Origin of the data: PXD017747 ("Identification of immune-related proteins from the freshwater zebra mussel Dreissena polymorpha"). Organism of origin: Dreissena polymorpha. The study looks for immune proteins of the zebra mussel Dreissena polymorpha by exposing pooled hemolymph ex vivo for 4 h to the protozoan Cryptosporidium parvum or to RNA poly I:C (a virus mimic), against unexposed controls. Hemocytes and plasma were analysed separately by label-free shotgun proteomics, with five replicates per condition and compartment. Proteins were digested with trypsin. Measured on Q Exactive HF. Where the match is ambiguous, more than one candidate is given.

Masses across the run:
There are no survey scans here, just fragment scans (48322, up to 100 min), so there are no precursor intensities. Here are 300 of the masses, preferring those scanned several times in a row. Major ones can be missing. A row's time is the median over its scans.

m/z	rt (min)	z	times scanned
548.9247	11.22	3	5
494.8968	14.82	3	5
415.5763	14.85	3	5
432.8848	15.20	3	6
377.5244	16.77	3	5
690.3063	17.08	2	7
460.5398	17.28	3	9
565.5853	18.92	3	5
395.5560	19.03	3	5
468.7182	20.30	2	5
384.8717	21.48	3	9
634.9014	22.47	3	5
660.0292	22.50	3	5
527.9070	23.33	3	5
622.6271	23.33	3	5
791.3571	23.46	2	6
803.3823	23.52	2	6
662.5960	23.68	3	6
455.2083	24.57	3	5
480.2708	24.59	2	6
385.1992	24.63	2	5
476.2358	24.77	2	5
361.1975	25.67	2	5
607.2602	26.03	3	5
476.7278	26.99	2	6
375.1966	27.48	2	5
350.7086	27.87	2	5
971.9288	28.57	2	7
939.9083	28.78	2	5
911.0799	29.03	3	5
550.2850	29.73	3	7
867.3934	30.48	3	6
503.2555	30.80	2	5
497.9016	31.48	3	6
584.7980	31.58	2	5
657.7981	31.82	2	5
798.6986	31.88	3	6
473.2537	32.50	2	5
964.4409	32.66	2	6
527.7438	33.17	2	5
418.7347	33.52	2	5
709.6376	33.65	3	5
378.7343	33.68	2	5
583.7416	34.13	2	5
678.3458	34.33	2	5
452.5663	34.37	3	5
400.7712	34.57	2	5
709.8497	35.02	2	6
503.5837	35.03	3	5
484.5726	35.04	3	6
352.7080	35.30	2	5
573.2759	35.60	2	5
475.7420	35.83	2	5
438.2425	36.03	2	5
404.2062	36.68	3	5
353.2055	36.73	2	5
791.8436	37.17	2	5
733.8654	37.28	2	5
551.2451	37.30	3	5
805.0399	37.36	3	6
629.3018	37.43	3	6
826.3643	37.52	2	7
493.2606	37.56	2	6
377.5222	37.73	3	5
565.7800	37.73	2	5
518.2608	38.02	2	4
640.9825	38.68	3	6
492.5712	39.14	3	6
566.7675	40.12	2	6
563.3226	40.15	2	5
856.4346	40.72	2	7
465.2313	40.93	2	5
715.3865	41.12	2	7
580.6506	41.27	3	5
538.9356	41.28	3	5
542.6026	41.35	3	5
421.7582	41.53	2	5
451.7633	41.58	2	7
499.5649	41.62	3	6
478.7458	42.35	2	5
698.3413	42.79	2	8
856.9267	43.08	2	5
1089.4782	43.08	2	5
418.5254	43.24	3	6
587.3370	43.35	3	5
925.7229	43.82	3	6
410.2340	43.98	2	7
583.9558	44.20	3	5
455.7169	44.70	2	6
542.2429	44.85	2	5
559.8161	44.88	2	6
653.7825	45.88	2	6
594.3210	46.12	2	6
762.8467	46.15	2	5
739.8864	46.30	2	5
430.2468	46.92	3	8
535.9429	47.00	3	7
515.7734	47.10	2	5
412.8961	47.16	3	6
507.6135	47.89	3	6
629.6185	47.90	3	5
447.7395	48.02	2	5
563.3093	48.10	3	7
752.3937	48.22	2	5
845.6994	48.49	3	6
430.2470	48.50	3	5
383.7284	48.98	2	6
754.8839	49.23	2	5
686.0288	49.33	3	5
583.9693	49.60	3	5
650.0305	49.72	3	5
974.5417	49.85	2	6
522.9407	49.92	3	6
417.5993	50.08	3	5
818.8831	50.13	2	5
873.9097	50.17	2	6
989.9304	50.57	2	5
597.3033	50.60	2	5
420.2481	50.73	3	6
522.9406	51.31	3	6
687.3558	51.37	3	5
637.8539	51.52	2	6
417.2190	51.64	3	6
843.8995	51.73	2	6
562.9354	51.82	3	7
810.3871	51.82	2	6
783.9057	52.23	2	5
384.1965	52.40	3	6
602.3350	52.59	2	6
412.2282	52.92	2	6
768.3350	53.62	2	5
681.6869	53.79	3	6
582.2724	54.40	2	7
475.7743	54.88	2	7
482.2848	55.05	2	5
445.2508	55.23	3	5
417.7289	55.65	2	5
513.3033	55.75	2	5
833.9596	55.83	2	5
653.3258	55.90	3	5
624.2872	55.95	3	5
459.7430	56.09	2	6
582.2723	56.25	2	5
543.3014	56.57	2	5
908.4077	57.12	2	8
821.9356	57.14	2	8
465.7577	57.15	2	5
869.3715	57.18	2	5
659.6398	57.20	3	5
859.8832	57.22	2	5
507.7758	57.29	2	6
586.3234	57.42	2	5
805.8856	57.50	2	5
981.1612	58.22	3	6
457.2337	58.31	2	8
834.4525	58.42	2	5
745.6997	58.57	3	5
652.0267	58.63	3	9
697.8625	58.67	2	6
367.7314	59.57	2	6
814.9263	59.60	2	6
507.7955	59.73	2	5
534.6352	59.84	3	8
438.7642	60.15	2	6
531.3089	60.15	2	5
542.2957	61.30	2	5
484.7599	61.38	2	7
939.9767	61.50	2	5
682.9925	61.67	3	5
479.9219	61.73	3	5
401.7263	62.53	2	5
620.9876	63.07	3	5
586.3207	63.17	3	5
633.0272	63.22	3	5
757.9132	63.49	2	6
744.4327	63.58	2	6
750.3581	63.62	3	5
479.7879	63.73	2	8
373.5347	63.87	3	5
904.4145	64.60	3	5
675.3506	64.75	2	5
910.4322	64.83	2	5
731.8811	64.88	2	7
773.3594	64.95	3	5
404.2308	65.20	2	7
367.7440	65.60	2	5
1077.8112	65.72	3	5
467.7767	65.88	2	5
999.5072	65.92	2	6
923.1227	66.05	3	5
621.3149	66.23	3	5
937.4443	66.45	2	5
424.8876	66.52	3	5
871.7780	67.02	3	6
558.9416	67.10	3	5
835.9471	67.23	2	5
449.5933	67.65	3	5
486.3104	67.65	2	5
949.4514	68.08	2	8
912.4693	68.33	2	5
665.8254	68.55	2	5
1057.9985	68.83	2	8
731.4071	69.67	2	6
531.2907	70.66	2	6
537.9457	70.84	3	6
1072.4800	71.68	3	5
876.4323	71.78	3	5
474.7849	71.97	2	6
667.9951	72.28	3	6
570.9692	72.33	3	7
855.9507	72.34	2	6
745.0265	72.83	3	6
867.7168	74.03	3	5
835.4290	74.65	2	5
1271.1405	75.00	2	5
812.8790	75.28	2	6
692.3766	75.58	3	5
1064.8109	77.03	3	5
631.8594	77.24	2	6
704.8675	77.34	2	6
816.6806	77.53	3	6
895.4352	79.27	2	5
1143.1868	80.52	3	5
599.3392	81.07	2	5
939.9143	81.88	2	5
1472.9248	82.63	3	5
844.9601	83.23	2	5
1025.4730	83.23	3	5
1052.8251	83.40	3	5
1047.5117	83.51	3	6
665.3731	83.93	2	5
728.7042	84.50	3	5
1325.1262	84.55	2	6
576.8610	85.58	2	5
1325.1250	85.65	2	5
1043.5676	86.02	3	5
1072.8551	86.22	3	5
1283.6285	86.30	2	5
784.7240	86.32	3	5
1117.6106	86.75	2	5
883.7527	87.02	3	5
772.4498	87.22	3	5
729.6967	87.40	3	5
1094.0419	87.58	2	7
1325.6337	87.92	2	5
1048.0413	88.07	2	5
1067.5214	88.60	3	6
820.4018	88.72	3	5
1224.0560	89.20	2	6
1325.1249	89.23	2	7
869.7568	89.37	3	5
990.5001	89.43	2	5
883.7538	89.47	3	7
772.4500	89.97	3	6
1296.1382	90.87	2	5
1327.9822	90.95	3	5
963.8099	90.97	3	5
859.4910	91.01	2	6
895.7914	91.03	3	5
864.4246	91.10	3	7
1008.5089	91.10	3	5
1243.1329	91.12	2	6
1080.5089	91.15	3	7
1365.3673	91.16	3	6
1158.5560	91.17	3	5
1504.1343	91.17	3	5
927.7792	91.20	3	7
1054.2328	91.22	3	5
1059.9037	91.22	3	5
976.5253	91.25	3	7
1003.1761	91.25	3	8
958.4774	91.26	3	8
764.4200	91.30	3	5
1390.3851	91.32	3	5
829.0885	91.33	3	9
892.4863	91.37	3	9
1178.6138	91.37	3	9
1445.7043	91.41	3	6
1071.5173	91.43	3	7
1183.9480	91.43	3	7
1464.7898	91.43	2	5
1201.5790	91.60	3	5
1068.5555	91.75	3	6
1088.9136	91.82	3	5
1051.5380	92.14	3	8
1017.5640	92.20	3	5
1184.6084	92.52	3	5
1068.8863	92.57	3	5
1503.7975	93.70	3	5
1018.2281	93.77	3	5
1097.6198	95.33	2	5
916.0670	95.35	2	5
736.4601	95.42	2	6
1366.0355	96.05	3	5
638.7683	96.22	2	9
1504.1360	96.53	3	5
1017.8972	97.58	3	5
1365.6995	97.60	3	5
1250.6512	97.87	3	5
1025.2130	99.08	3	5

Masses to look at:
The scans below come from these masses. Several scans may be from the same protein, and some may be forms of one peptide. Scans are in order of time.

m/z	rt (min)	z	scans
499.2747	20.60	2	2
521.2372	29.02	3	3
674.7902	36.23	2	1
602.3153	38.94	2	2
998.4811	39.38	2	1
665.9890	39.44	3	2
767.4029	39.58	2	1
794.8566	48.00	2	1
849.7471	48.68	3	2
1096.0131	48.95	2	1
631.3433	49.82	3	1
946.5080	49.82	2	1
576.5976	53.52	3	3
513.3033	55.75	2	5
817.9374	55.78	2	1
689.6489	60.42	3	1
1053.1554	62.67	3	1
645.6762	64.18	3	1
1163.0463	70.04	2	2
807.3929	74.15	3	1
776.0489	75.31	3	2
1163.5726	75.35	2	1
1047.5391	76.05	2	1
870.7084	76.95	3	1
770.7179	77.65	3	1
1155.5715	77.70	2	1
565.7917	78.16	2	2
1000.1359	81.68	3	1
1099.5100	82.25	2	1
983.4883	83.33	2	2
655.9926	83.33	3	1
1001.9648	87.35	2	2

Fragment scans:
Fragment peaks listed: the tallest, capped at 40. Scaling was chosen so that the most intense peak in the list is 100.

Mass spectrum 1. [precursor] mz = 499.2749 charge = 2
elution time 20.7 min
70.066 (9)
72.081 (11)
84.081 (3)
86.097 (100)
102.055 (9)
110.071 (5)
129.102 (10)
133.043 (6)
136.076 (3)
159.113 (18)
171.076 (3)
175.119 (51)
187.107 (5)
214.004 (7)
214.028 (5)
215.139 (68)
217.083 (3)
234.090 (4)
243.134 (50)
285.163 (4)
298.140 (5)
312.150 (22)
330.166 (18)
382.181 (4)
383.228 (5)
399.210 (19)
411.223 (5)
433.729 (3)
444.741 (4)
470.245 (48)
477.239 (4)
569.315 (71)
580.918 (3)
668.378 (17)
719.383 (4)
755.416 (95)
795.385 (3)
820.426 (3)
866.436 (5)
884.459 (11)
Explained peaks: 175.119 = y_1, 399.210 = y_3, 470.245 = y_4, 569.315 = y_5, 285.163 = y_5 2+, 668.378 = y_6, 755.416 = y_7, 884.459 = y_8, 243.134 = b_2, 330.166 = b_3, 382.181 = y_3-NH3, 433.729 = y_8-H2O 2+, 411.223 = b_4-H2O, 215.139 = a_2, 159.113 = SV-CO internal, 187.107 = SV internal, 217.083 = ES internal, 72.081 = V immonium, 86.097 = L/I immonium, 102.055 = E immonium, 110.071 = H immonium
Putative peptide: LESVVASHR
Estimated confidence: 99%

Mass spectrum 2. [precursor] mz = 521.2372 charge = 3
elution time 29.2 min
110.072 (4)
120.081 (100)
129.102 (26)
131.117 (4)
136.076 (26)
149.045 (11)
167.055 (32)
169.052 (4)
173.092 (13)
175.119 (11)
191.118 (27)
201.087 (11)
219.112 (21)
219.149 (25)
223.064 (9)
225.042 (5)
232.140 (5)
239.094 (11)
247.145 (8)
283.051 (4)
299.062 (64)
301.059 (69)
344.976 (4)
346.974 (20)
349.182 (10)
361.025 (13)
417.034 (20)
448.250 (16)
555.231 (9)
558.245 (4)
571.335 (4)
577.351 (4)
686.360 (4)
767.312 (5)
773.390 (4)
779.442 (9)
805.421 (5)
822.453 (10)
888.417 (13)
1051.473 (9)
Explained peaks: 175.119 = y_1, 232.140 = y_2, 558.245 = y_9 2+, 247.145 = b_2, 571.335 = y_5-CH4SO, 686.360 = y_6-CH4SO, 773.390 = y_7-CH4SO, 888.417 = y_8-CH4SO, 219.149 = a_2, 120.081 = F immonium, 136.076 = Y immonium
Putative peptide: VFAEYDSDQM(+15.99)KGR
Estimated confidence: 90%

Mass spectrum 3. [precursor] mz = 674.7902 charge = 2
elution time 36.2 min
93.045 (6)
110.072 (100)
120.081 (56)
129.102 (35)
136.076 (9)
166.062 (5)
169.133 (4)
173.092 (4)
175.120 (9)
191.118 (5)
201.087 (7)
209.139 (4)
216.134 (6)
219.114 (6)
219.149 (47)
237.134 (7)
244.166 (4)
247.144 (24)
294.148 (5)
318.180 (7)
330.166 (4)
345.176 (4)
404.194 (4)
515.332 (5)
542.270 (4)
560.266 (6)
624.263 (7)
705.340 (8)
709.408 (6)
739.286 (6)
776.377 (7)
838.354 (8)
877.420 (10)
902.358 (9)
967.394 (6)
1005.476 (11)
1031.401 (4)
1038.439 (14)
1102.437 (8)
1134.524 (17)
Explained peaks: 294.148 = y_2, 624.263 = y_5, 739.286 = y_6, 902.358 = y_7, 1031.401 = y_8, 1102.437 = y_9, 247.144 = b_2, 318.180 = b_3, 129.102 = y_1-H2O, 404.194 = y_3-H2O, 560.266 = y_5-CH4SO, 838.354 = y_7-CH4SO, 967.394 = y_8-CH4SO, 1038.439 = y_9-CH4SO, 219.149 = a_2, 120.081 = F immonium, 136.076 = Y immonium
Putative peptide: VFAEYDSDQM(+15.99)K
Estimated confidence: 99%

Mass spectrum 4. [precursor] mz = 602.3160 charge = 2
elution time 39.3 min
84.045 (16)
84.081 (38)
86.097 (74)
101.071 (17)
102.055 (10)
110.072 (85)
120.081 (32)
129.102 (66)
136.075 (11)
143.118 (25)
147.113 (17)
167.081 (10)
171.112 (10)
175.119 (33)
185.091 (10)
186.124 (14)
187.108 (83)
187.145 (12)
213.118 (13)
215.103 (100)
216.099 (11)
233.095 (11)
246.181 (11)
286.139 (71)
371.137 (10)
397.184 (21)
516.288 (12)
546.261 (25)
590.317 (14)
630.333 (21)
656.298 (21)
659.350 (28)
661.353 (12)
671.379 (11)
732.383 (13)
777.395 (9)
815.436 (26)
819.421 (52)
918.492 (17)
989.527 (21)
Explained peaks: 147.113 = y_1, 246.181 = y_2, 590.317 = y_5, 661.353 = y_6, 732.383 = y_7, 819.421 = y_8, 918.492 = y_9, 989.527 = y_10, 215.103 = b_2, 286.139 = b_3, 129.102 = y_1-H2O, 187.108 = a_2, 84.045 = E-H2O immonium, 84.081 = K-NH3 immonium, 102.055 = E immonium
Putative peptide: N(+0.98)VAVSAATNEVK
Estimated confidence: 98%

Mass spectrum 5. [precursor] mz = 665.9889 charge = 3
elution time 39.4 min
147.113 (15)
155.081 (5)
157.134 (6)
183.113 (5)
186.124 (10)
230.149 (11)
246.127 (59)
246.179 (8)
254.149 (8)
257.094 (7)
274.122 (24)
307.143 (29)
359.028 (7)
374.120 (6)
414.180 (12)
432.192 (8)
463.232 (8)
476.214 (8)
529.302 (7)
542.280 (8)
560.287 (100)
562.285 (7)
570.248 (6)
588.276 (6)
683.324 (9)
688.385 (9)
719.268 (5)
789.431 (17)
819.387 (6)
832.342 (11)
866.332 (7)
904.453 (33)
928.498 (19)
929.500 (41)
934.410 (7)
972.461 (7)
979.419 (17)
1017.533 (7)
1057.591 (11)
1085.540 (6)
Explained peaks: 147.113 = y_1, 307.143 = y_2, 463.232 = y_4, 560.287 = y_5, 688.385 = y_6, 789.431 = y_7, 904.453 = y_8, 1017.533 = y_9, 274.122 = b_2, 588.276 = b_5, 832.342 = b_7, 979.419 = b_8, 246.127 = a_2, 155.081 = PG internal, 186.124 = GK internal, 230.149 = TK internal, 254.149 = PGV internal, 374.120 = EED internal, 414.180 = PGVC(+57.02) internal
Putative peptide: LC(+57.02)GKEEDFIDTKPGVC(+57.02)K
Estimated confidence: 99%

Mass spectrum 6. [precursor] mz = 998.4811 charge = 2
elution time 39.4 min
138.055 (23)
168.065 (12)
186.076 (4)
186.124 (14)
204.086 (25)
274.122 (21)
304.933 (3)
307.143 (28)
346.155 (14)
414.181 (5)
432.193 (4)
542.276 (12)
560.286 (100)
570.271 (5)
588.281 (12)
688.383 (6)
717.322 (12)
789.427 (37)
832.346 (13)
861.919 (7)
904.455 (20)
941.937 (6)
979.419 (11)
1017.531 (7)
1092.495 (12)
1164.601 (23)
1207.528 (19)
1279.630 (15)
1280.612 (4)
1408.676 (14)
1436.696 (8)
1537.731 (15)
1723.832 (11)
The same neutral mass as scan 5, at another charge and at about the same time. Shared peaks include scan 5's b_7, b_8, y_2, y_5, y_6, y_7, y_8 and y_9.
Explained peaks: 307.143 = y_2, 560.286 = y_5, 688.383 = y_6, 789.427 = y_7, 904.455 = y_8, 1017.531 = y_9, 1164.601 = y_10, 1279.630 = y_11, 1408.676 = y_12, 1537.731 = y_13, 861.919 = y_15 2+, 941.937 = y_16 2+, 274.122 = b_2, 588.281 = b_5, 717.322 = b_6, 832.346 = b_7, 979.419 = b_8, 1092.495 = b_9, 1207.528 = b_10, 570.271 = b_5-H2O, 186.124 = GK internal, 346.155 = C(+57.02)GK internal, 414.181 = PGVC(+57.02) internal
Putative peptide: LC(+57.02)GKEEDFIDTKPGVC(+57.02)K
Estimated confidence: 99%

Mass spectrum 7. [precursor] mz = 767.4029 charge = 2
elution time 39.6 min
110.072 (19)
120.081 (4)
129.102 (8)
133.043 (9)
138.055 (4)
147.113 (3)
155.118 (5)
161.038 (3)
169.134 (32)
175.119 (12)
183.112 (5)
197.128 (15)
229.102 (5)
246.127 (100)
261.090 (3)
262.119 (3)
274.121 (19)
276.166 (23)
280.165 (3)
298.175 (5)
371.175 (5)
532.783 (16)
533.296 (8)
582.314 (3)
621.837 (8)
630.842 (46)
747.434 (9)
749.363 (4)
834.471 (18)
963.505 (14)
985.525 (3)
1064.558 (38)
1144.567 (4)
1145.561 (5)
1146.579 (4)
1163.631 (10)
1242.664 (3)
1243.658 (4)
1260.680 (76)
Explained peaks: 175.119 = y_1, 276.166 = y_2, 747.434 = y_6, 834.471 = y_7, 963.505 = y_8, 1064.558 = y_9, 532.783 = y_9 2+, 1163.631 = y_10, 582.314 = y_10 2+, 1260.680 = y_11, 630.842 = y_11 2+, 274.121 = b_2, 371.175 = b_3, 1242.664 = y_11-H2O, 1243.658 = y_11-NH3, 621.837 = y_11-H2O 2+, 133.043 = a_1, 246.127 = a_2, 169.134 = PV-CO internal, 197.128 = PV internal, 280.165 = PVT-H2O internal, 298.175 = PVT internal
Putative peptide: C(+57.02)LPVTESTLKETR
Estimated confidence: 99%

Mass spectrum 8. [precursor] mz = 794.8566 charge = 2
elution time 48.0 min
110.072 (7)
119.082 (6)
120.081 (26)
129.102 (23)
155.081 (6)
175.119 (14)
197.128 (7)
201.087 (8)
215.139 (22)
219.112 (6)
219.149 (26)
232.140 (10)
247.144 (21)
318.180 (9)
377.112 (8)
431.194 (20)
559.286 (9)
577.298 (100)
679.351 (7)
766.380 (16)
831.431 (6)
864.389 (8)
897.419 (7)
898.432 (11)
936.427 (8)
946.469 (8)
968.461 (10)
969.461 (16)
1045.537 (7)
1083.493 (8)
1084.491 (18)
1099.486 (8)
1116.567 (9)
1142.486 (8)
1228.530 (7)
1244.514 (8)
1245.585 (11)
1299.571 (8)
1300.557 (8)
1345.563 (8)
Against scan 2, the neutral mass is about 27.01 Da heavier. Recurring here: that scan's b_2, y_1 and y_2.
Explained peaks: 175.119 = y_1, 232.140 = y_2, 1142.486 = y_9, 247.144 = b_2, 318.180 = b_3, 219.149 = a_2, 120.081 = F immonium
Putative peptide: VFAEYDSDQMK(+43.01)GR
Estimated confidence: 70%
Other candidates: something else, probability 30%

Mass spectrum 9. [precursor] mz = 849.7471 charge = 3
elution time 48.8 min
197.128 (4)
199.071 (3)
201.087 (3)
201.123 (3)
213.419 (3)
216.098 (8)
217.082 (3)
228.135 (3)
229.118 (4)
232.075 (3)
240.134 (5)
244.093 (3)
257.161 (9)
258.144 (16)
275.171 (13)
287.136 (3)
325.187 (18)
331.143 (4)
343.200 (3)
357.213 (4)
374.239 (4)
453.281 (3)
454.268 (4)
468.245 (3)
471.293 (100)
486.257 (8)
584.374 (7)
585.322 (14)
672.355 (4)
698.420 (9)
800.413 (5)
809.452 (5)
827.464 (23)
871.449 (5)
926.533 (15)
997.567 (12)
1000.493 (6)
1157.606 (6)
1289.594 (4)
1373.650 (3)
Explained peaks: 275.171 = y_2, 374.239 = y_3, 471.293 = y_4, 584.374 = y_5, 698.420 = y_6, 827.464 = y_7, 926.533 = y_8, 997.567 = y_9, 1157.606 = y_10, 229.118 = b_2, 357.213 = b_3, 486.257 = b_4, 585.322 = b_5, 672.355 = b_6, 800.413 = b_7, 871.449 = b_8, 1000.493 = b_9, 1289.594 = b_12, 257.161 = y_2-H2O, 258.144 = y_2-NH3, 453.281 = y_4-H2O, 454.268 = y_4-NH3, 809.452 = y_7-H2O, 468.245 = b_4-H2O, 201.123 = a_2, 197.128 = PV internal, 199.071 = ES-H2O internal, 201.087 = AE internal, 216.098 = SQ internal, 217.082 = ES internal, 228.135 = NI internal, 232.075 = C(+57.02)A internal, 244.093 = EN internal, 287.136 = SQA internal, 325.187 = NIP internal, 331.143 = C(+57.02)AV internal
Putative peptide: LDKEVSQAESSDTC(+57.02)AVENIPVQK
Estimated confidence: 99%

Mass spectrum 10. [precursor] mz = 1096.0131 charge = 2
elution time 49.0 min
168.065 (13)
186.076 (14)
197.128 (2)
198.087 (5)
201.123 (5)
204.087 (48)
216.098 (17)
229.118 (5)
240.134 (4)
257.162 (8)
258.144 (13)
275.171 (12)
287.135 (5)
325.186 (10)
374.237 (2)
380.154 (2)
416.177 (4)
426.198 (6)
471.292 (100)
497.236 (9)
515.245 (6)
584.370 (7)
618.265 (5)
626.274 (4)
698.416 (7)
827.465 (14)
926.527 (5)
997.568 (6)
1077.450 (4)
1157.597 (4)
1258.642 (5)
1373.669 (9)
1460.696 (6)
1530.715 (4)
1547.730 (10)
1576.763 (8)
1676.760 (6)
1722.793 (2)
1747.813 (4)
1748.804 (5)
Relative to scan 9, the neutral mass is about 356.21 Da lighter. Shared peaks include that scan's y_3, y_4, y_5, y_6, y_7, y_8, y_9 and y_10. Shifted by that mass: that scan's b_5 to 229.118 (b_2 here), b_8 to 515.245 (b_5 here).
Explained peaks: 275.171 = y_2, 374.237 = y_3, 471.292 = y_4, 584.370 = y_5, 698.416 = y_6, 827.465 = y_7, 926.527 = y_8, 997.568 = y_9, 1157.597 = y_10, 1258.642 = y_11, 1373.669 = y_12, 1460.696 = y_13, 1547.730 = y_14, 1676.760 = y_15, 1747.813 = y_16, 229.118 = b_2, 515.245 = b_5, 257.162 = y_2-H2O, 258.144 = y_2-NH3, 1530.715 = y_14-NH3, 426.198 = b_4-H2O, 497.236 = b_5-H2O, 626.274 = b_6-H2O, 201.123 = a_2, 197.128 = PV internal, 198.087 = SQ-H2O internal, 216.098 = SQ internal, 287.135 = SQA internal, 325.186 = NIP internal, 416.177 = SQAE internal, 1748.804 = y_16 13C
Putative peptide: EVSQAESSDTC(+57.02)AVENIPVQK
Estimated confidence: 99%

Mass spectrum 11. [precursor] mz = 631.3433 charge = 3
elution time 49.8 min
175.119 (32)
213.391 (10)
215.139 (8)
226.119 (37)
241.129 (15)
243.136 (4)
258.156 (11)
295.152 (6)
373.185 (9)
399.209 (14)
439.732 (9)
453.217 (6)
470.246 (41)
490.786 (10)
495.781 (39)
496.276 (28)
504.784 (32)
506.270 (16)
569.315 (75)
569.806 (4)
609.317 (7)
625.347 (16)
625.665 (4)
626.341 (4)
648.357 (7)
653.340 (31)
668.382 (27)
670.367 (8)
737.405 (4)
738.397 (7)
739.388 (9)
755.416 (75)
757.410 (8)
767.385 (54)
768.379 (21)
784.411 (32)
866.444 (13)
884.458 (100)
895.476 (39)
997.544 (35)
Compared with scan 1, the neutral mass is about 894.47 Da heavier. Shared peaks include scan 1's y_1, y_3, y_4, y_5, y_6, y_7 and y_8.
Explained peaks: 175.119 = y_1, 399.209 = y_3, 470.246 = y_4, 569.315 = y_5, 668.382 = y_6, 755.416 = y_7, 884.458 = y_8, 997.544 = y_9, 258.156 = b_2, 506.270 = b_4, 653.340 = b_5, 767.385 = b_6, 895.476 = b_7, 504.784 = b_8 2+, 295.152 = y_2-NH3, 453.217 = y_4-NH3, 737.405 = y_7-H2O, 866.444 = y_8-H2O, 241.129 = b_2-NH3, 439.732 = b_7-NH3 2+, 495.781 = b_8-H2O 2+, 496.276 = b_8-NH3 2+, 625.347 = a_5, 739.388 = a_6, 625.665 = precursor-NH3 3+
Putative peptide: TRFTFNKLESVVASHR
Estimated confidence: 99%

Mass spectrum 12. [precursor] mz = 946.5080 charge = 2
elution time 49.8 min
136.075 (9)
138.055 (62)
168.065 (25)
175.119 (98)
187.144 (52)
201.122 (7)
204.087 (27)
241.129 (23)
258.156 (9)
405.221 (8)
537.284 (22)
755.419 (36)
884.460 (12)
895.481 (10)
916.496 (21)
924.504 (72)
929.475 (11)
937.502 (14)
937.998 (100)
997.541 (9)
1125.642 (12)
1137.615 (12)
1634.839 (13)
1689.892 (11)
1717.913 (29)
The same neutral mass as scan 11, in a different charge state and at about the same time. The peaks in common include scan 11's b_2, b_7, y_1, y_7, y_8 and y_9.
Explained peaks: 175.119 = y_1, 755.419 = y_7, 884.460 = y_8, 997.541 = y_9, 1125.642 = y_10, 258.156 = b_2, 405.221 = b_3, 895.481 = b_7, 1137.615 = b_9, 1717.913 = b_15, 241.129 = b_2-NH3, 937.502 = precursor-H2O 2+, 937.998 = precursor-NH3 2+
Putative peptide: TRFTFNKLESVVASHR
Estimated confidence: 90%

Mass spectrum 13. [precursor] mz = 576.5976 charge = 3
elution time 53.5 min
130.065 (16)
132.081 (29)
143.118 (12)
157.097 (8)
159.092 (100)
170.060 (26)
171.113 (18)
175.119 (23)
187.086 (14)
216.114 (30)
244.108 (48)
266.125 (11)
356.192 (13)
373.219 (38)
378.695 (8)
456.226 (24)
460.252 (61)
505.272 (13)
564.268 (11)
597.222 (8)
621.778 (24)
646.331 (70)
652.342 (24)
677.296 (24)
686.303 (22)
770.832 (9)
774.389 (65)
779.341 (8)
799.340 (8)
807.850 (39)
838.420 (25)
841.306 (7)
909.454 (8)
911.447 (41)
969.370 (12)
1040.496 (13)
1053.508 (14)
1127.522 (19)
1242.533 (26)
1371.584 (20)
Explained peaks: 175.119 = y_1, 373.219 = y_3, 460.252 = y_4, 646.331 = y_5, 774.389 = y_6, 911.447 = y_7, 456.226 = y_7 2+, 1040.496 = y_8, 1127.522 = y_9, 564.268 = y_9 2+, 621.778 = y_10 2+, 1371.584 = y_11, 686.303 = y_11 2+, 779.341 = y_12 2+, 807.850 = y_13 2+, 171.113 = b_2, 356.192 = y_3-NH3, 378.695 = y_6-H2O 2+, 677.296 = y_11-H2O 2+, 770.832 = y_12-NH3 2+, 143.118 = a_2, 216.114 = GW-CO internal, 244.108 = GW internal, 266.125 = HQ internal, 159.092 = W immonium
Putative peptide: IGWEDSEHQWSPTR
Estimated confidence: 99%

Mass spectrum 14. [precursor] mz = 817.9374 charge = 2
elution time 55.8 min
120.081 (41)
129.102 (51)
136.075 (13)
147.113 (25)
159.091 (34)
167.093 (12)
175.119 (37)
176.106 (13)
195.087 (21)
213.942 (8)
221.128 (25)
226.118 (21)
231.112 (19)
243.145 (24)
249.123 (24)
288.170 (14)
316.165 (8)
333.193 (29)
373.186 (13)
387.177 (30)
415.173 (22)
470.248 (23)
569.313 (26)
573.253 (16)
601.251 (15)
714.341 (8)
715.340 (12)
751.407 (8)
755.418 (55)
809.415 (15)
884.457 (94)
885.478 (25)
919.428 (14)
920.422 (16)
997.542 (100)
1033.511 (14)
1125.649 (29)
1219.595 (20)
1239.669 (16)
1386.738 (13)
Against scan 12, the neutral mass is about 257.14 Da lighter. The peaks in common include that scan's y_1, y_7, y_8, y_9 and y_10.
Explained peaks: 175.119 = y_1, 470.248 = y_4, 569.313 = y_5, 755.418 = y_7, 884.457 = y_8, 997.542 = y_9, 1125.649 = y_10, 1239.669 = y_11, 1386.738 = y_12, 249.123 = b_2, 751.407 = b_6, 231.112 = b_2-H2O, 221.128 = a_2, 809.415 = precursor-NH3 2+, 243.145 = NK internal, 120.081 = F immonium
Putative peptide: FTFNKLESVVASHR
Estimated confidence: 99%

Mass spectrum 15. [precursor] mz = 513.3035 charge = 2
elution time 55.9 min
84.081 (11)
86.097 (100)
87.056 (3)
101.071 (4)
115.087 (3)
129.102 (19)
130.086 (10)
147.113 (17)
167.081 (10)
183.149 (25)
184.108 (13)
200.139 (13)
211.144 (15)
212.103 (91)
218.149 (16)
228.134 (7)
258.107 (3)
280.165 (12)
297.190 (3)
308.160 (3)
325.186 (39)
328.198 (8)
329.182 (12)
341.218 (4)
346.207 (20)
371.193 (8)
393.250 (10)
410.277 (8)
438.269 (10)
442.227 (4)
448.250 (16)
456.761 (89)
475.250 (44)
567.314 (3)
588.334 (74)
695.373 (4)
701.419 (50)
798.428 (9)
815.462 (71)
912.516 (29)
Explained peaks: 147.113 = y_1, 218.149 = y_2, 346.207 = y_3, 475.250 = y_4, 588.334 = y_5, 701.419 = y_6, 815.462 = y_7, 912.516 = y_8, 456.761 = y_8 2+, 211.144 = b_2, 325.186 = b_3, 438.269 = b_4, 129.102 = y_1-H2O, 130.086 = y_1-NH3, 200.139 = y_2-H2O, 328.198 = y_3-H2O, 329.182 = y_3-NH3, 798.428 = y_7-NH3, 448.250 = y_8-NH3 2+, 308.160 = b_3-NH3, 183.149 = a_2, 297.190 = a_3, 410.277 = a_4, 184.108 = PN-CO internal, 212.103 = PN internal, 228.134 = NI internal, 258.107 = EQ internal, 341.218 = NIL internal, 371.193 = LEQ internal, 442.227 = LEQA internal, 567.314 = PNILE internal, 695.373 = PNILEQ internal, 84.081 = K-NH3 immonium, 86.097 = L/I immonium, 87.056 = N immonium, 101.071 = Q immonium
Putative peptide: IPNILEQAK
Estimated confidence: 99%

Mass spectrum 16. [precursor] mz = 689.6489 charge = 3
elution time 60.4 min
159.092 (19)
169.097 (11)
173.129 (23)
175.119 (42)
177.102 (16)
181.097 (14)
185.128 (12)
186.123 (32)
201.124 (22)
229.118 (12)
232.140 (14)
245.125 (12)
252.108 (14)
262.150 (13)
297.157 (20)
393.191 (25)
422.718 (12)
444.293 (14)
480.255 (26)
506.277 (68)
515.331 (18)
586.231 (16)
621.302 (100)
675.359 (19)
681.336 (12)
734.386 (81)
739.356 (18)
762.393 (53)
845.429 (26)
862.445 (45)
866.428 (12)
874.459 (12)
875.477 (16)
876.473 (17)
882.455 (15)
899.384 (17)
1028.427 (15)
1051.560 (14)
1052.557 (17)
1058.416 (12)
Explained peaks: 175.119 = y_1, 262.150 = y_2, 393.191 = y_3, 506.277 = y_4, 621.302 = y_5, 734.386 = y_6, 862.445 = y_7, 186.123 = b_2, 1058.416 = b_10, 245.125 = y_2-NH3, 422.718 = y_7-H2O 2+, 169.097 = b_2-NH3, 201.124 = ID-CO internal, 229.118 = ID internal, 297.157 = PAQ internal, 586.231 = PAQC(+57.02)E internal
Putative peptide: GKPAQC(+57.02)EN(+0.98)DGFQIDIMSR
Estimated confidence: 70%
Other candidates: GKPAQ(+0.98)C(+57.02)ENDGFQIDIMSR, probability 25%

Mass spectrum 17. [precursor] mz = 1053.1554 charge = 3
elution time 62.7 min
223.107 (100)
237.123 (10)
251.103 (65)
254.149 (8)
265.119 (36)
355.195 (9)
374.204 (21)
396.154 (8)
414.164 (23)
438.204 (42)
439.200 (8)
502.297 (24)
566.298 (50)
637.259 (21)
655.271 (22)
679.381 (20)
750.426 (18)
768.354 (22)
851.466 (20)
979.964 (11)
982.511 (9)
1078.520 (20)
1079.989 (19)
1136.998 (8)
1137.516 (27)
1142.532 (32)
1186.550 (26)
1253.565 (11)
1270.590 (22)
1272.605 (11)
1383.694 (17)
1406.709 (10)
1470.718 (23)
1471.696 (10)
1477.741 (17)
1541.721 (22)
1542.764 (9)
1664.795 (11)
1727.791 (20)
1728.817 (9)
Explained peaks: 438.204 = y_4, 566.298 = y_5, 679.381 = y_6, 750.426 = y_7, 851.466 = y_8, 982.511 = y_9, 1142.532 = y_10, 1270.590 = y_11, 1383.694 = y_12, 1470.718 = y_13, 1541.721 = y_14, 1727.791 = y_16, 1079.989 = y_20 2+, 1136.998 = y_21 2+, 1186.550 = y_22 2+, 251.103 = b_2, 414.164 = b_3, 374.204 = y_4-CH4SO, 502.297 = y_5-CH4SO, 1253.565 = y_11-NH3, 1406.709 = y_13-CH4SO, 1477.741 = y_14-CH4SO, 396.154 = b_3-H2O, 655.271 = b_6-H2O, 768.354 = b_7-H2O, 223.107 = a_2, 237.123 = YT-CO internal, 265.119 = YT internal
Putative peptide: SYYTGTIVNSNTEGEASIQC(+57.02)MTAIKGM(+15.99)SK
Estimated confidence: 99%

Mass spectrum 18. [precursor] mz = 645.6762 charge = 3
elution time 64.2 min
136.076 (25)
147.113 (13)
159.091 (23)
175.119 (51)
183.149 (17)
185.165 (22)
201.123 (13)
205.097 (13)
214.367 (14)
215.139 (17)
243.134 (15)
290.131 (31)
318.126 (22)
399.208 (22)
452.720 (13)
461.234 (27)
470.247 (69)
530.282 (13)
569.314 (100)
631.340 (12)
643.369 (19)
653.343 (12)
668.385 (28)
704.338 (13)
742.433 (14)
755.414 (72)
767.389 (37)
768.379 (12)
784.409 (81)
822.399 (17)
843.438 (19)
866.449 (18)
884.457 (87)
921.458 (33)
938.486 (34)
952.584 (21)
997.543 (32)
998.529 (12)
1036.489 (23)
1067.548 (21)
Compared with scan 11, the neutral mass is about 43.00 Da heavier. Shared peaks include that scan's y_1, y_3, y_4, y_5, y_6, y_7, y_8 and y_9. Moved by the same mass: scan 11's b_7 to 938.486.
Explained peaks: 175.119 = y_1, 399.208 = y_3, 470.247 = y_4, 569.314 = y_5, 668.385 = y_6, 755.414 = y_7, 884.457 = y_8, 997.543 = y_9, 653.343 = b_5, 767.389 = b_6, 938.486 = b_7, 866.449 = y_8-H2O, 921.458 = b_7-NH3, 461.234 = b_7-NH3 2+, 215.139 = LE-CO internal, 243.134 = LE internal
Putative peptide: TRFTFNK(+43.01)LESVVASHR
Estimated confidence: 90%

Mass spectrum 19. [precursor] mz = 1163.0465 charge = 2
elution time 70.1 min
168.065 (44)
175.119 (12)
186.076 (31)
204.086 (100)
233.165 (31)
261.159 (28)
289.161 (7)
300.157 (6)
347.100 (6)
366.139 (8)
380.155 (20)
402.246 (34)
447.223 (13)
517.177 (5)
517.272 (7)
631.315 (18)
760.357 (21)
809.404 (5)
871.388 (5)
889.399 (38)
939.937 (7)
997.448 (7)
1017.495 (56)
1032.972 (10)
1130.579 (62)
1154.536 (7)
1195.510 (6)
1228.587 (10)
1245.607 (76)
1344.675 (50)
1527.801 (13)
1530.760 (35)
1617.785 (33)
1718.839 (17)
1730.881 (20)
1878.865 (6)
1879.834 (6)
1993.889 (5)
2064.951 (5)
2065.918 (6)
Explained peaks: 175.119 = y_1, 289.161 = y_2, 402.246 = y_3, 517.272 = y_4, 631.315 = y_5, 760.357 = y_6, 889.399 = y_7, 1017.495 = y_8, 1130.579 = y_9, 1245.607 = y_10, 1344.675 = y_11, 1530.760 = y_12, 1617.785 = y_13, 809.404 = y_13 2+, 1718.839 = y_14, 1878.865 = y_15, 939.937 = y_15 2+, 1993.889 = y_16, 997.448 = y_16 2+, 1032.972 = y_17 2+, 261.159 = b_2, 447.223 = b_4, 1195.510 = b_10, 871.388 = y_7-H2O, 1228.587 = y_10-NH3, 233.165 = a_2, 1154.536 = precursor-NH3 2+, 300.157 = LAD internal, 347.100 = ADC(+57.02) internal
Putative peptide: FLADC(+57.02)TSWVDIKEENDLNR
Estimated confidence: 99%

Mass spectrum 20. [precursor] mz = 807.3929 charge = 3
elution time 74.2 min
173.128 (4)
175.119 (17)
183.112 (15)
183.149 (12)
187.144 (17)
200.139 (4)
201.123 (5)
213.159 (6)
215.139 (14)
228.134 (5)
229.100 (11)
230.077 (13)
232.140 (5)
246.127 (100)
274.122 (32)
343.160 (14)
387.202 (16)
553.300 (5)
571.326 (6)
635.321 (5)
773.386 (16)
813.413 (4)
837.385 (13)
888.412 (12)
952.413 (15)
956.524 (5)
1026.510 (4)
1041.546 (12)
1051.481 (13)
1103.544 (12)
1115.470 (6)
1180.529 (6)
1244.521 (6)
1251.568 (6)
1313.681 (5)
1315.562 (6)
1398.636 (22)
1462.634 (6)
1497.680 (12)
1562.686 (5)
Explained peaks: 175.119 = y_1, 232.140 = y_2, 635.321 = y_5, 837.385 = y_7, 952.413 = y_8, 1115.470 = y_9, 1244.521 = y_10, 1315.562 = y_11, 1462.634 = y_12, 274.122 = b_2, 387.202 = b_3, 956.524 = b_8, 571.326 = y_5-CH4SO, 773.386 = y_7-CH4SO, 888.412 = y_8-CH4SO, 1051.481 = y_9-CH4SO, 246.127 = a_2, 200.139 = NI-CO internal, 228.134 = NI internal, 230.077 = DN internal, 343.160 = LDN internal
Putative peptide: C(+57.02)LLDNIKVFAEYDSDQM(+15.99)KGR isolated at M+2
Estimated confidence: 99%

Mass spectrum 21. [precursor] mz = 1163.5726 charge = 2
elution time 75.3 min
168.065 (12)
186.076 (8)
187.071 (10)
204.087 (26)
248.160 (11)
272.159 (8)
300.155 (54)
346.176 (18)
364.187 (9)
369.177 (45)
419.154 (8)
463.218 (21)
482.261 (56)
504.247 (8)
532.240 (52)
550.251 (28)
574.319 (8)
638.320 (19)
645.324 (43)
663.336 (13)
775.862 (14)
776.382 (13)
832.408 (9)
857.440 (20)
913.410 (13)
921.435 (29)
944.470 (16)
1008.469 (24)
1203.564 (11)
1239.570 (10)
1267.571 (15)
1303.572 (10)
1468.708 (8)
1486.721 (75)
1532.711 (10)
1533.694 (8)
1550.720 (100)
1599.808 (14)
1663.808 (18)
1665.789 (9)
Explained peaks: 248.160 = y_2, 638.320 = y_5, 921.435 = y_8, 1008.469 = y_9, 1267.571 = y_11, 1550.720 = y_14, 775.862 = y_14 2+, 1663.808 = y_15, 832.408 = y_15 2+, 187.071 = b_2, 300.155 = b_3, 463.218 = b_4, 550.251 = b_5, 663.336 = b_6, 574.319 = y_5-CH4SO, 857.440 = y_8-CH4SO, 944.470 = y_9-CH4SO, 1203.564 = y_11-CH4SO, 1486.721 = y_14-CH4SO, 1532.711 = y_14-H2O, 1533.694 = y_14-NH3, 1599.808 = y_15-CH4SO, 532.240 = b_5-H2O, 645.324 = b_6-H2O, 272.159 = a_3, 346.176 = IYS-H2O internal, 364.187 = IYS internal
Putative peptide: DAIYSILPSVC(+57.02)VSPADM(+15.99)KDTK
Estimated confidence: 99%

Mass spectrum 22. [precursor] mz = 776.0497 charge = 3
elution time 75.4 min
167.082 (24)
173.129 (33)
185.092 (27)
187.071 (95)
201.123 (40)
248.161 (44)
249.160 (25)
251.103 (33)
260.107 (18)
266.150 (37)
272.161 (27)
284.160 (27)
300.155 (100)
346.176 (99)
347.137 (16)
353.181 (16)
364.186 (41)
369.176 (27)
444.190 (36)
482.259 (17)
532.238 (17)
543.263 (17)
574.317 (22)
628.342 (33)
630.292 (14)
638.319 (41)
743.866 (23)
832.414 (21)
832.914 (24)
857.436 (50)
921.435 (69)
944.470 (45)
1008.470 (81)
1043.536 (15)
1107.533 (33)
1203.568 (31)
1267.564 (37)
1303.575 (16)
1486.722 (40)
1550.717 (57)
Same neutral mass as scan 21, at another charge and at about the same time. Shared peaks include scan 21's b_2, b_3, y_2, y_5, y_8, y_9, y_11 and y_14.
Explained peaks: 248.161 = y_2, 638.319 = y_5, 921.435 = y_8, 1008.470 = y_9, 1107.533 = y_10, 1267.564 = y_11, 1550.717 = y_14, 187.071 = b_2, 300.155 = b_3, 574.317 = y_5-CH4SO, 857.436 = y_8-CH4SO, 944.470 = y_9-CH4SO, 1043.536 = y_10-CH4SO, 1203.568 = y_11-CH4SO, 1486.722 = y_14-CH4SO, 532.238 = b_5-H2O, 272.161 = a_3, 167.082 = PS-H2O internal, 173.129 = SI-CO internal, 185.092 = PS internal, 201.123 = SI internal, 251.103 = YS internal, 260.107 = VC(+57.02) internal, 266.150 = PSV-H2O internal, 284.160 = PSV internal, 346.176 = IYS-H2O internal, 347.137 = SVC(+57.02) internal, 364.186 = IYS internal, 444.190 = PSVC(+57.02) internal, 543.263 = PSVC(+57.02)V internal, 630.292 = PSVC(+57.02)VS internal
Putative peptide: DAIYSILPSVC(+57.02)VSPADM(+15.99)KDTK
Estimated confidence: 99%

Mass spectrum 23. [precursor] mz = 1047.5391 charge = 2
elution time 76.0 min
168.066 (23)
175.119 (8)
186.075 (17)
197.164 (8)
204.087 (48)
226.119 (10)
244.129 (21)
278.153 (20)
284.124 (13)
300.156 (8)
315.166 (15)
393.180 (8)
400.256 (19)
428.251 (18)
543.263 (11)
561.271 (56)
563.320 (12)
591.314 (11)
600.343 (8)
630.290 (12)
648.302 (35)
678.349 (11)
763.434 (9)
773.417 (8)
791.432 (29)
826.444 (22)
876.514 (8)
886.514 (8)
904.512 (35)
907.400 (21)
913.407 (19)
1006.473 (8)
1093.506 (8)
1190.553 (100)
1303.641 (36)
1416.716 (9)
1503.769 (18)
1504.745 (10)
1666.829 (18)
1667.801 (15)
Explained peaks: 278.153 = y_2, 393.180 = y_3, 561.271 = y_5, 648.302 = y_6, 907.400 = y_8, 1006.473 = y_9, 1093.506 = y_10, 1190.553 = y_11, 1303.641 = y_12, 1416.716 = y_13, 1503.769 = y_14, 1666.829 = y_15, 244.129 = b_2, 315.166 = b_3, 428.251 = b_4, 591.314 = b_5, 678.349 = b_6, 791.432 = b_7, 904.512 = b_8, 543.263 = y_5-H2O, 630.290 = y_6-H2O, 226.119 = b_2-H2O, 773.417 = b_7-H2O, 886.514 = b_8-H2O, 400.256 = a_4, 563.320 = a_5, 763.434 = a_7, 876.514 = a_8, 284.124 = PAD internal, 300.156 = DAI internal
Putative peptide: KDAIYSILPSVC(+57.02)VSPADMK
Estimated confidence: 99%

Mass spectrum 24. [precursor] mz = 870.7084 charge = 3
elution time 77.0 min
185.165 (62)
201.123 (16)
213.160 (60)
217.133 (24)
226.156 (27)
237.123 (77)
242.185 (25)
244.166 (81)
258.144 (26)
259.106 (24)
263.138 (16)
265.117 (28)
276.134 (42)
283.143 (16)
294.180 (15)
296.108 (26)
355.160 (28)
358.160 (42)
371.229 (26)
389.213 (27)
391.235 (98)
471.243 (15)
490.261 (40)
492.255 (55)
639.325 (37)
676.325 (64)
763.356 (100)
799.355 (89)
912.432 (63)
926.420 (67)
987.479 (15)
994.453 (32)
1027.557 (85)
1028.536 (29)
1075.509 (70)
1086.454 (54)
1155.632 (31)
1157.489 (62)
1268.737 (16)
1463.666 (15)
Explained peaks: 389.213 = y_3, 490.261 = y_4, 676.325 = y_6, 763.356 = y_7, 926.420 = y_8, 1086.454 = y_9, 1157.489 = y_10, 213.160 = b_2, 258.144 = y_2-NH3, 237.123 = y_4-NH3 2+, 994.453 = b_9-H2O, 185.165 = a_2
Putative peptide: VIYADGEYTMFYAC(+57.02)YSGETNQK
Estimated confidence: 90%
Probably mixed in: SKVLVASLTYGSEAQYLC(+57.02)FPGYR, 3+, precursor 870.45. Ions: 492.255 = y_4, 639.325 = y_5, 799.355 = y_6, 1075.509 = y_8

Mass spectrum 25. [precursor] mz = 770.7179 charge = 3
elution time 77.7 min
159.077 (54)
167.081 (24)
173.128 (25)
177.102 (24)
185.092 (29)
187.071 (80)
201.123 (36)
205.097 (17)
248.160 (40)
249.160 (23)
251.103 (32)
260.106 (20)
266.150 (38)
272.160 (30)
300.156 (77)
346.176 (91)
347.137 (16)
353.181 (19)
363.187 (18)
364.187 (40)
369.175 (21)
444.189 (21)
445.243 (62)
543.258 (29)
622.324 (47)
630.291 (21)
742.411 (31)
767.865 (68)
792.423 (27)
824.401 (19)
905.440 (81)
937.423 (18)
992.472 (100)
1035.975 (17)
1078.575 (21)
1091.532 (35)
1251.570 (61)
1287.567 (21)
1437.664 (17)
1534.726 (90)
Against scan 22, the neutral mass is about 16.00 Da lighter. Shared peaks include scan 22's b_2, b_3 and y_2. Shifted by that mass: scan 22's y_5 to 622.324, y_8 to 905.440, y_9 to 992.472, y_10 to 1091.532, y_11 to 1251.570.
Explained peaks: 248.160 = y_2, 363.187 = y_3, 622.324 = y_5, 369.175 = y_6 2+, 905.440 = y_8, 992.472 = y_9, 1091.532 = y_10, 1251.570 = y_11, 1437.664 = y_13, 1534.726 = y_14, 767.865 = y_14 2+, 824.401 = y_15 2+, 187.071 = b_2, 300.156 = b_3, 159.077 = a_2, 272.160 = a_3, 167.081 = PS-H2O internal, 173.128 = SI-CO internal, 185.092 = PS internal, 201.123 = SI internal, 251.103 = YS internal, 260.106 = VC(+57.02) internal, 346.176 = IYS-H2O internal, 347.137 = SVC(+57.02) internal, 364.187 = IYS internal, 444.189 = PSVC(+57.02) internal, 543.258 = PSVC(+57.02)V internal, 630.291 = PSVC(+57.02)VS internal
Putative peptide: DAIYSILPSVC(+57.02)VSPADMKDTK
Estimated confidence: 99%

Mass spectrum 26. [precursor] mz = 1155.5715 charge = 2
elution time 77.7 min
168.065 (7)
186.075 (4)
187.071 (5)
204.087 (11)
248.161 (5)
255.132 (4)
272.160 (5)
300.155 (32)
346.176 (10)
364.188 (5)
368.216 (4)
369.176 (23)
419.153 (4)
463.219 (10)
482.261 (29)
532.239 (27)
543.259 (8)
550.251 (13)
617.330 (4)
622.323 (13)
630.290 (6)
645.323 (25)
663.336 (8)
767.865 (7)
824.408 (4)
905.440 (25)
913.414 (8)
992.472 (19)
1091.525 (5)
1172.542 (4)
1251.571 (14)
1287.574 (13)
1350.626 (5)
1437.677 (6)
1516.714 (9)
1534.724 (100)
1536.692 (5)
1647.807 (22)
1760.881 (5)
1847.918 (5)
Same neutral mass as scan 25, at another charge and at about the same time. Recurring here: that scan's y_5, y_8, y_9, y_11, y_13, y_14, y_14 2+ and y_15 2+.
Explained peaks: 248.161 = y_2, 622.323 = y_5, 905.440 = y_8, 992.472 = y_9, 1251.571 = y_11, 1437.677 = y_13, 1534.724 = y_14, 767.865 = y_14 2+, 1647.807 = y_15, 824.408 = y_15 2+, 1760.881 = y_16, 1847.918 = y_17, 187.071 = b_2, 300.155 = b_3, 463.219 = b_4, 550.251 = b_5, 663.336 = b_6, 1516.714 = y_14-H2O, 532.239 = b_5-H2O, 645.323 = b_6-H2O, 272.160 = a_3, 346.176 = IYS-H2O internal, 364.188 = IYS internal, 543.259 = PSVC(+57.02)V internal, 630.290 = PSVC(+57.02)VS internal
Putative peptide: DAIYSILPSVC(+57.02)VSPADMKDTK
Estimated confidence: 99%

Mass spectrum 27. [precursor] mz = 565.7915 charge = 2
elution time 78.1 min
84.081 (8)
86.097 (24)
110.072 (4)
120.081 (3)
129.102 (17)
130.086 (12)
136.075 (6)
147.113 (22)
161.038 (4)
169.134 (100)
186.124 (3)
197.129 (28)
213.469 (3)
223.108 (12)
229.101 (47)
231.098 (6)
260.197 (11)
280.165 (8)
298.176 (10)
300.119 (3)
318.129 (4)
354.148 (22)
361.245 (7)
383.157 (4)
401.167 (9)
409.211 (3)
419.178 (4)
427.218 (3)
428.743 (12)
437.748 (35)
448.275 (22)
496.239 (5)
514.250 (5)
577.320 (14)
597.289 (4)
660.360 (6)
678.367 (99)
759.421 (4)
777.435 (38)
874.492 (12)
Explained peaks: 147.113 = y_1, 260.197 = y_2, 361.245 = y_3, 448.275 = y_4, 577.320 = y_5, 678.367 = y_6, 777.435 = y_7, 874.492 = y_8, 437.748 = y_8 2+, 354.148 = b_3, 129.102 = y_1-H2O, 130.086 = y_1-NH3, 660.360 = y_6-H2O, 759.421 = y_7-H2O, 428.743 = y_8-H2O 2+, 229.101 = a_2, 169.134 = PV-CO internal, 197.129 = PV internal, 231.098 = TE internal, 280.165 = PVT-H2O internal, 298.176 = PVT internal, 300.119 = TES-H2O internal, 318.129 = TES internal, 419.178 = TEST internal, 427.218 = PVTE internal, 514.250 = PVTES internal, 84.081 = K-NH3 immonium, 86.097 = L/I immonium
Putative peptide: C(+39.99)LPVTESTLK
Estimated confidence: 75%
Other candidates: something else, probability 25%

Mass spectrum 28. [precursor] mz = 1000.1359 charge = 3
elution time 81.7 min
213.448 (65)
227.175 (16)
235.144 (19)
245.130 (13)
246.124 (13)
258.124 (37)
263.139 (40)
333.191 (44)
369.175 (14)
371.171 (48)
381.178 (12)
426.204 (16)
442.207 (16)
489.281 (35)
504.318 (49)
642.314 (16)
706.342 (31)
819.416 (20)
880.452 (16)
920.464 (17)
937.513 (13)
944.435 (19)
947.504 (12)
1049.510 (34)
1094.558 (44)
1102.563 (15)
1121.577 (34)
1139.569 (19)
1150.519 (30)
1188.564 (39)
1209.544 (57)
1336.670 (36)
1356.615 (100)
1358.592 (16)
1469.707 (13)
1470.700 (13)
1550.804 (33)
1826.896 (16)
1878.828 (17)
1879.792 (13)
Explained peaks: 333.191 = y_2, 489.281 = y_4, 819.416 = y_7, 947.504 = y_8, 1094.558 = y_9, 1336.670 = y_11, 1550.804 = y_13, 1188.564 = y_21 2+, 371.171 = b_3-H2O, 442.207 = b_4-H2O
Putative peptide: TTWAYGDNTYGSMTIEIFKQSN(+0.98)GVWK
Estimated confidence: 85%
Other candidates: TTWAYGDNTYGSMTIEIFKQ(+0.98)SNGVWK, probability 5%

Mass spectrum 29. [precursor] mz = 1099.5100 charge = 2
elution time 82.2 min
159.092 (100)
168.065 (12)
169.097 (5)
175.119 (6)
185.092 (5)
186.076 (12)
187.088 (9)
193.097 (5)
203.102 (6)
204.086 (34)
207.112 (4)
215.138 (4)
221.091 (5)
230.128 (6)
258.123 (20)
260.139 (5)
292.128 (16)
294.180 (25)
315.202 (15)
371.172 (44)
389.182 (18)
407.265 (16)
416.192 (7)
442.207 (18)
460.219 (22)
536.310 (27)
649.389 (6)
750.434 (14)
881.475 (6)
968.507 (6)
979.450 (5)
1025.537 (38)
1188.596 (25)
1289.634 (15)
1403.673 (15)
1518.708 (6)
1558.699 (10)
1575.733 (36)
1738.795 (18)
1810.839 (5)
Explained peaks: 294.180 = y_2, 407.265 = y_3, 536.310 = y_4, 649.389 = y_5, 750.434 = y_6, 881.475 = y_7, 968.507 = y_8, 1025.537 = y_9, 1188.596 = y_10, 1289.634 = y_11, 1403.673 = y_12, 1518.708 = y_13, 1575.733 = y_14, 1738.795 = y_15, 203.102 = b_2, 389.182 = b_3, 460.219 = b_4, 1558.699 = y_14-NH3, 185.092 = b_2-H2O, 371.172 = b_3-H2O, 442.207 = b_4-H2O, 193.097 = YG-CO internal, 215.138 = TI internal, 221.091 = YG internal, 230.128 = WA-CO internal, 258.123 = WA internal, 292.128 = AYG internal, 159.092 = W immonium
Putative peptide: TTWAYGDNTYGSMTIEIFK
Estimated confidence: 99%

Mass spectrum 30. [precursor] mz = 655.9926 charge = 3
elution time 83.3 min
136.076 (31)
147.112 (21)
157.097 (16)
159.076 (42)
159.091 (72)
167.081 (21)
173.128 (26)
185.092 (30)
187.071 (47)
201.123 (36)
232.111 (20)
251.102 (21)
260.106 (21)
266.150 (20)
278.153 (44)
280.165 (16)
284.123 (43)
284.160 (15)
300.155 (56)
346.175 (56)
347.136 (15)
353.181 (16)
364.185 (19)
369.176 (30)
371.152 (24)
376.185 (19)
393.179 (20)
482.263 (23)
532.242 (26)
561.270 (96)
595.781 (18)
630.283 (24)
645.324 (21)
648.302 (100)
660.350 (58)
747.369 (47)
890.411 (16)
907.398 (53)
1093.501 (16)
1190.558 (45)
Compared with scan 23, this peptide measures about 128.11 Da lighter. Shared peaks include that scan's y_2, y_3, y_5, y_6, y_8, y_10 and y_11.
Explained peaks: 147.112 = y_1, 278.153 = y_2, 393.179 = y_3, 561.270 = y_5, 648.302 = y_6, 747.369 = y_7, 907.398 = y_8, 1093.501 = y_10, 1190.558 = y_11, 595.781 = y_11 2+, 187.071 = b_2, 300.155 = b_3, 630.283 = y_6-H2O, 532.242 = b_5-H2O, 645.324 = b_6-H2O, 159.076 = a_2, 157.097 = PS-CO internal, 167.081 = PS-H2O internal, 173.128 = SI-CO internal, 185.092 = PS internal, 201.123 = SI internal, 232.111 = VC(+57.02)-CO internal, 251.102 = YS internal, 260.106 = VC(+57.02) internal, 266.150 = PSV-H2O internal, 284.123 = PAD internal, 284.160 = PSV internal, 346.175 = IYS-H2O internal, 347.136 = SVC(+57.02) internal, 364.185 = IYS internal, 136.076 = Y immonium
Putative peptide: DAIYSILPSVC(+57.02)VSPADMK
Estimated confidence: 99%

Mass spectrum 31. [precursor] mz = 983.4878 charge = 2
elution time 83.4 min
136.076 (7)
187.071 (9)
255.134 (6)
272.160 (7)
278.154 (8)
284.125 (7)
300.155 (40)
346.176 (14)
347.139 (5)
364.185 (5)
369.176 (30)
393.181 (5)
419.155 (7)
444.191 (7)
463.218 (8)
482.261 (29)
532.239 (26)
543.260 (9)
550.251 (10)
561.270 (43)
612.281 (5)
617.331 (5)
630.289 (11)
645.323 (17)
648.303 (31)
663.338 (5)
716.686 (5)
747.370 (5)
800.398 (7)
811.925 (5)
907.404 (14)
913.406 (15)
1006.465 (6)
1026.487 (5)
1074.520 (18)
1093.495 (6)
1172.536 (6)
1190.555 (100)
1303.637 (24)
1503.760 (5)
The same neutral mass as scan 30, at another charge and at about the same time. The peaks in common include that scan's y_2, y_3, y_5, y_6, y_7, y_8, y_10 and y_11.
Explained peaks: 278.154 = y_2, 393.181 = y_3, 561.270 = y_5, 648.303 = y_6, 747.370 = y_7, 907.404 = y_8, 1006.465 = y_9, 1093.495 = y_10, 1190.555 = y_11, 1303.637 = y_12, 1503.760 = y_14, 187.071 = b_2, 300.155 = b_3, 463.218 = b_4, 550.251 = b_5, 663.338 = b_6, 543.260 = y_5-H2O, 630.289 = y_6-H2O, 1172.536 = y_11-H2O, 532.239 = b_5-H2O, 645.323 = b_6-H2O, 272.160 = a_3, 284.125 = PAD internal, 346.176 = IYS-H2O internal, 347.139 = SVC(+57.02) internal, 364.185 = IYS internal, 444.191 = PSVC(+57.02) internal, 136.076 = Y immonium
Putative peptide: DAIYSILPSVC(+57.02)VSPADMK
Estimated confidence: 99%

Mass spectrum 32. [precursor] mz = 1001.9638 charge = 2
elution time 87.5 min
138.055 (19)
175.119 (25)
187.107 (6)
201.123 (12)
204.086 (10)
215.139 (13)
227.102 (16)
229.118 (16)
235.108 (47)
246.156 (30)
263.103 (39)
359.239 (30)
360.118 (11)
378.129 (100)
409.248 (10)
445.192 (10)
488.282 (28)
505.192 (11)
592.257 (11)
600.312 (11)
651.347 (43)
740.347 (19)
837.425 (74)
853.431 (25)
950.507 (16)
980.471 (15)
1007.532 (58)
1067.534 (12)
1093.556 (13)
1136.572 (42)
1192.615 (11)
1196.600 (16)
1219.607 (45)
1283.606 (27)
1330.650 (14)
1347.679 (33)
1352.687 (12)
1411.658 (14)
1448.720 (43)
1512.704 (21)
Explained peaks: 175.119 = y_1, 246.156 = y_2, 359.239 = y_3, 488.282 = y_4, 651.347 = y_5, 837.425 = y_6, 950.507 = y_7, 1007.532 = y_8, 1136.572 = y_9, 1283.606 = y_10, 1411.658 = y_11, 1512.704 = y_12, 263.103 = b_2, 378.129 = b_3, 592.257 = b_5, 1219.607 = y_10-CH4SO, 1448.720 = y_12-CH4SO, 360.118 = b_3-H2O, 235.108 = a_2, 201.123 = DL-CO internal, 215.139 = LT internal, 229.118 = DL internal
Putative peptide: DFDLTQM(+15.99)EGIWYEIAR
Estimated confidence: 99%
Probably mixed in: LKFSPEYDIVSVDSAGVETIITDDYVK, 3+, precursor 1001.84. Ions: 740.347 = y_6, 853.431 = y_7, 980.471 = b_8, 1093.556 = b_9, 1196.600 = y_10, 1352.687 = y_12

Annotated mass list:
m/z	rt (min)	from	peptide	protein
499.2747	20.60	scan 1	LESVVASHR	Uncharacterized protein (A0A9D4J1D9)
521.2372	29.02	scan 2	VFAEYDSDQM(+15.99)KGR	Uncharacterized protein (A0A9D4J1D9)
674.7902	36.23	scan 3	VFAEYDSDQM(+15.99)K	Uncharacterized protein (A0A9D4J1D9)
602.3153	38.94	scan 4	N(+0.98)VAVSAATNEVK	Uncharacterized protein (A0A9D4J1D9)
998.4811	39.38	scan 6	LC(+57.02)GKEEDFIDTKPGVC(+57.02)K	Uncharacterized protein (A0A9D4J1D9)
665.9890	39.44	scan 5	LC(+57.02)GKEEDFIDTKPGVC(+57.02)K	Uncharacterized protein (A0A9D4J1D9)
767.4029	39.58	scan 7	C(+57.02)LPVTESTLKETR	Uncharacterized protein (A0A9D4J1D9)
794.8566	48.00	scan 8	VFAEYDSDQMK(+43.01)GR (uncertain)	Uncharacterized protein (A0A9D4J1D9), if the peptide is right
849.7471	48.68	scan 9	LDKEVSQAESSDTC(+57.02)AVENIPVQK	Uncharacterized protein (A0A9D4J1D9)
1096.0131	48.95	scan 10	EVSQAESSDTC(+57.02)AVENIPVQK	Uncharacterized protein (A0A9D4J1D9)
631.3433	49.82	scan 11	TRFTFNKLESVVASHR	Uncharacterized protein (A0A9D4J1D9)
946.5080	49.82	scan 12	TRFTFNKLESVVASHR	Uncharacterized protein (A0A9D4J1D9)
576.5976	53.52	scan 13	IGWEDSEHQWSPTR	Uncharacterized protein (A0A9D4J1D9)
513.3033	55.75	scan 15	IPNILEQAK	Uncharacterized protein (A0A9D4J1D9)
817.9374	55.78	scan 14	FTFNKLESVVASHR	Uncharacterized protein (A0A9D4J1D9)
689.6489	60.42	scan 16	GKPAQC(+57.02)EN(+0.98)DGFQIDIMSR (site uncertain)	Uncharacterized protein (A0A9D4J1D9)
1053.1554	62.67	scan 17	SYYTGTIVNSNTEGEASIQC(+57.02)MTAIKGM(+15.99)SK	Uncharacterized protein (A0A9D4J1D9)
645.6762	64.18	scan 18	TRFTFNK(+43.01)LESVVASHR	Uncharacterized protein (A0A9D4J1D9)
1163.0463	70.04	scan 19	FLADC(+57.02)TSWVDIKEENDLNR	Uncharacterized protein (A0A9D4J1D9)
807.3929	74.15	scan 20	C(+57.02)LLDNIKVFAEYDSDQM(+15.99)KGR isolated at M+2	Uncharacterized protein (A0A9D4J1D9)
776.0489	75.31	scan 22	DAIYSILPSVC(+57.02)VSPADM(+15.99)KDTK	Uncharacterized protein (A0A9D4J1D9)
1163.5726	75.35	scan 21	DAIYSILPSVC(+57.02)VSPADM(+15.99)KDTK	Uncharacterized protein (A0A9D4J1D9)
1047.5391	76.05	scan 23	KDAIYSILPSVC(+57.02)VSPADMK	Uncharacterized protein (A0A9D4J1D9)
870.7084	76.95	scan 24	VIYADGEYTMFYAC(+57.02)YSGETNQK	Uncharacterized protein (A0A9D4J1D9)
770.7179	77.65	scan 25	DAIYSILPSVC(+57.02)VSPADMKDTK	Uncharacterized protein (A0A9D4J1D9)
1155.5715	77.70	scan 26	DAIYSILPSVC(+57.02)VSPADMKDTK	Uncharacterized protein (A0A9D4J1D9)
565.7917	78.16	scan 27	C(+39.99)LPVTESTLK (uncertain)	Uncharacterized protein (A0A9D4J1D9), if the peptide is right
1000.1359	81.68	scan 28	TTWAYGDNTYGSMTIEIFKQSN(+0.98)GVWK (site uncertain)	Uncharacterized protein (A0A9D4J1D9)
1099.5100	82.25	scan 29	TTWAYGDNTYGSMTIEIFK	Uncharacterized protein (A0A9D4J1D9)
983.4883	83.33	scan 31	DAIYSILPSVC(+57.02)VSPADMK	Uncharacterized protein (A0A9D4J1D9)
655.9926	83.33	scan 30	DAIYSILPSVC(+57.02)VSPADMK	Uncharacterized protein (A0A9D4J1D9)
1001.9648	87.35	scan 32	DFDLTQM(+15.99)EGIWYEIAR	Uncharacterized protein (A0A9D4J1D9)

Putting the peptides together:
- Scans 1, 2, 3, 4, 5, 6, 7, 9, 10, 11, 12, 13, 14, 15, 16, 17, 18, 19, 20, 21, 22, 23, 24, 25, 26, 28, 29, 30, 31 and 32: 23 peptides of Uncharacterized protein (DPMN_145644, A0A9D4J1D9). These scans cover residues 44-55, 85-110, 121-133, 172-189, 209-234, 240-294, 304-332, 347-382 and 404-464 of its 667 residues. Scans 8 and 27 may belong here too.